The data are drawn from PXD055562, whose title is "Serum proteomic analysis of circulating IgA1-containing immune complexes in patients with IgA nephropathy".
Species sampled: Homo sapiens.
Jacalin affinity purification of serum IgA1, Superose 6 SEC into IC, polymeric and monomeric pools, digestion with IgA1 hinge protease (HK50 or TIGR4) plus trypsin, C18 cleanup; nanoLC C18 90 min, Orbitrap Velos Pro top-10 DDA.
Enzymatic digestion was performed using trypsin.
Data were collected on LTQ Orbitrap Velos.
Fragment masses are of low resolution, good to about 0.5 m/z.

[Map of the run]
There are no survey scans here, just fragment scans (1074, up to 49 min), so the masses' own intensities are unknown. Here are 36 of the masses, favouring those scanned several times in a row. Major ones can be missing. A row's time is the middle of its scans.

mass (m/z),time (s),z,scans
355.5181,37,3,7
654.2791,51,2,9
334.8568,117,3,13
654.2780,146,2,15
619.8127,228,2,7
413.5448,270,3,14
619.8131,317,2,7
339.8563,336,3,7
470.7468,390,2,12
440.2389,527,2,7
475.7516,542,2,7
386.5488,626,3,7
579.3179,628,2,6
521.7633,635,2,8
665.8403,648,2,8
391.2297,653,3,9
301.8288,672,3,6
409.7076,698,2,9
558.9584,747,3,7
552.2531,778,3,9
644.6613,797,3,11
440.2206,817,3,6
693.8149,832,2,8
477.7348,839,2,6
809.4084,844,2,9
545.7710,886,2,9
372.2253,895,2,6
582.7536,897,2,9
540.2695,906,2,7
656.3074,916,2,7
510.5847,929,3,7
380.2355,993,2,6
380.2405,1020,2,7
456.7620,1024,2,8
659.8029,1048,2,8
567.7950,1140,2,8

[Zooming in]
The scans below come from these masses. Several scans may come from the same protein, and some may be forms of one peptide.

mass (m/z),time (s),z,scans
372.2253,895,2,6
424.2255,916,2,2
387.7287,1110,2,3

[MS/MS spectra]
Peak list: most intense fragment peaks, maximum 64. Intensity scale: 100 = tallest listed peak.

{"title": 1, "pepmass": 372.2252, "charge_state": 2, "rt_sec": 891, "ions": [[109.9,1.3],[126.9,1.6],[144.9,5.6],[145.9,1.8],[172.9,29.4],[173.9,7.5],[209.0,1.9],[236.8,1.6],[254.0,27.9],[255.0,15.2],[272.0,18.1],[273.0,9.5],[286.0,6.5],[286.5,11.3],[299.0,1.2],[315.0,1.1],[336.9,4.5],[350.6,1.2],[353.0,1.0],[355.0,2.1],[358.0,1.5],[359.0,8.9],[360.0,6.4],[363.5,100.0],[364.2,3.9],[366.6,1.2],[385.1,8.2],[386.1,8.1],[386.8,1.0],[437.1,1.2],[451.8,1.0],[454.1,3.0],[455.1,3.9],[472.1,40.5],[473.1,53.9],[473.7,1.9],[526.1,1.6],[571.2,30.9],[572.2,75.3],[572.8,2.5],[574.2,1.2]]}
Leading candidate: AAELALR
Conf.: 35%
Other possibilities: SLALSPR (confidence 15%)
Matched peaks (best match): 254.0 b3-H2O, 272.0 b3, 359.0 y3, 363.5 precursor-H2O++, 385.1 b4, 454.1 y4-H2O, 455.1 y4-NH3, 472.1 y4

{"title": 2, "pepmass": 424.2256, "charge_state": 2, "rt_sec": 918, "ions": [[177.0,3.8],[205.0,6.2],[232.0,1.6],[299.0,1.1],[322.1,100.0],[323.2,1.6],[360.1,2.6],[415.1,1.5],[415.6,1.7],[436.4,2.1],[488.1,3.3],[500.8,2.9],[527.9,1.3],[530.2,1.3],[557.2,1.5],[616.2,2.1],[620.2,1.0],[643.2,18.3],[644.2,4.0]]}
Leading candidate: unknown

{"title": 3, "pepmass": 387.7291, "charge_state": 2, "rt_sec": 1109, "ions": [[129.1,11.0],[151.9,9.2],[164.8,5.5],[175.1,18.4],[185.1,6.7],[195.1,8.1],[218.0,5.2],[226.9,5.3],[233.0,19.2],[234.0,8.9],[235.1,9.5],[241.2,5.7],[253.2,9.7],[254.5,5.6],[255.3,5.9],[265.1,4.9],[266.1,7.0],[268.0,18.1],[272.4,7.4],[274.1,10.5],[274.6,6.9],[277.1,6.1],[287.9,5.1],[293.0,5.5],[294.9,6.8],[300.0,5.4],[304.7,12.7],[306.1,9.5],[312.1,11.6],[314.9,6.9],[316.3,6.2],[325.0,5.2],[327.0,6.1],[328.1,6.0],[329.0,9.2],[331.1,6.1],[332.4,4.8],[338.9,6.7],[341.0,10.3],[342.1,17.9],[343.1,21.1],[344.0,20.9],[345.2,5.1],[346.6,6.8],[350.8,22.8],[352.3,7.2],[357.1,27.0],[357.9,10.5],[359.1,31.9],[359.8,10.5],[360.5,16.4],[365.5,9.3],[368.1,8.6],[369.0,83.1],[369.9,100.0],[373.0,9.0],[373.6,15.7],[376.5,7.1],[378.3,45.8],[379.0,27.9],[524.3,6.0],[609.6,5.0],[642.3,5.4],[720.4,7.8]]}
Leading candidate: not identified

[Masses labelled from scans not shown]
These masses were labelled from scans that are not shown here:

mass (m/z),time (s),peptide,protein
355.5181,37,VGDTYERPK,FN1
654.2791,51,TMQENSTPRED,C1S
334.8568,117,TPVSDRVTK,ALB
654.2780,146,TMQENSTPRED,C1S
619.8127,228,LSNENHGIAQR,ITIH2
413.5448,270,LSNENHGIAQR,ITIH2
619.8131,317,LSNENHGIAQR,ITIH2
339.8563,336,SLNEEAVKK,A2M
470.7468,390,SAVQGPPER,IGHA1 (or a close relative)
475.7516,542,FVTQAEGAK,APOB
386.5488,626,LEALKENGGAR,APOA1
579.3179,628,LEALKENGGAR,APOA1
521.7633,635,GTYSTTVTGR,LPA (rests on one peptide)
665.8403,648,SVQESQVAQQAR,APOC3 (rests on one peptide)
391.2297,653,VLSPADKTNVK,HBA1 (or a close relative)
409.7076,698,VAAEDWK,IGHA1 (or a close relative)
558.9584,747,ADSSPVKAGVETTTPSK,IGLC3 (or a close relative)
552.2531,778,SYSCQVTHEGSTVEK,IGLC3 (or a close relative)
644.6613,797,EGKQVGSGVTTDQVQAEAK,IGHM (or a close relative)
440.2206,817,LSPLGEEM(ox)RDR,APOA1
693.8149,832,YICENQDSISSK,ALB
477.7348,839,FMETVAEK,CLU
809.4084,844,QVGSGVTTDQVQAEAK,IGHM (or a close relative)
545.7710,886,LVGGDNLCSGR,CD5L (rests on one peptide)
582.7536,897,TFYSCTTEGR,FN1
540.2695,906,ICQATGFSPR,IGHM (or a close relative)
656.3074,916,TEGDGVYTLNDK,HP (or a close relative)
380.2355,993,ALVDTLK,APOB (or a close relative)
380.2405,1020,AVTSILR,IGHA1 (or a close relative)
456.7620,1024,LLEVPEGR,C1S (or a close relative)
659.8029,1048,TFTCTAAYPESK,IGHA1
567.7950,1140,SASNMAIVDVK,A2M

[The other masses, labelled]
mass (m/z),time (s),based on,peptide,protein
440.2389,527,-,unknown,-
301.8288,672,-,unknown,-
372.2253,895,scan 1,AAELALR (only a guess),-
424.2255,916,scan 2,unknown,-
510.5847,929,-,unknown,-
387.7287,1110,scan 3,unknown,-